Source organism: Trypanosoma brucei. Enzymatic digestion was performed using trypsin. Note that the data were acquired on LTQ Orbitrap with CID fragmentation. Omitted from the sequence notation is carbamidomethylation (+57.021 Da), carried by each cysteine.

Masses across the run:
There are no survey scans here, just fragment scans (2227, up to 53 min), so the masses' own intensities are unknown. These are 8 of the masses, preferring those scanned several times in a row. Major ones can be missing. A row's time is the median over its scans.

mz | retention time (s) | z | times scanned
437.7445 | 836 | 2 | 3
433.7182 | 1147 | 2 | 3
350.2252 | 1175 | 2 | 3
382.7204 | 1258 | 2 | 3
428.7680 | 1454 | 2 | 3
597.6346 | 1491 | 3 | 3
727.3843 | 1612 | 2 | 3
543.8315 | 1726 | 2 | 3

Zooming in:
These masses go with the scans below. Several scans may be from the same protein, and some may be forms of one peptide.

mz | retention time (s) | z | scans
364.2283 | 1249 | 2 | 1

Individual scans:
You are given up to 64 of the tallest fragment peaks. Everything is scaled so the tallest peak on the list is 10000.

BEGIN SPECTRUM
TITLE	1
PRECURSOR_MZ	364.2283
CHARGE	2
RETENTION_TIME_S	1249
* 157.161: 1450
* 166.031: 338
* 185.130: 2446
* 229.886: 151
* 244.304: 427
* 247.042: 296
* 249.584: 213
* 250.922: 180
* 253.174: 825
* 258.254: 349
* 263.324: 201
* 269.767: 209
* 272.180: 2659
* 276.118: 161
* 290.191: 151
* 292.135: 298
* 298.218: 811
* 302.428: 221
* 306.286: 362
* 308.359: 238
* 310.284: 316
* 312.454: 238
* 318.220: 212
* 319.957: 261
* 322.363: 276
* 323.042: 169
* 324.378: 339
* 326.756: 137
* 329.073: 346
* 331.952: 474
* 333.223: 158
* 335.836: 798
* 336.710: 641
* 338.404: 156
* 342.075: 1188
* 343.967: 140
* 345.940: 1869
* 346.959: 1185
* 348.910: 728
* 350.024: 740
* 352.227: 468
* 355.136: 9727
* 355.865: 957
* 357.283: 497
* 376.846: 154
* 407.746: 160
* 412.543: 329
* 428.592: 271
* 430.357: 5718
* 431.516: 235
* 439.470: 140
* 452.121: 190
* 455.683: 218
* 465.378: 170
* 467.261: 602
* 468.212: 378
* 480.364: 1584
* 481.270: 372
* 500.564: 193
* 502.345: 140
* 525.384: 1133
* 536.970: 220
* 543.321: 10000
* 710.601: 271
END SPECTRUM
Identified fragments:
  272.180 y2 +PR
  543.321 y5 +IGT
  185.130 b2 +AL
  298.218 b3 +I
Suggested sequence: ALIGTPR (0.90)

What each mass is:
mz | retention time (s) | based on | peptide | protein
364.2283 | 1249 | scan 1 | ALIGTPR | J domain-containing protein (Q38FZ1)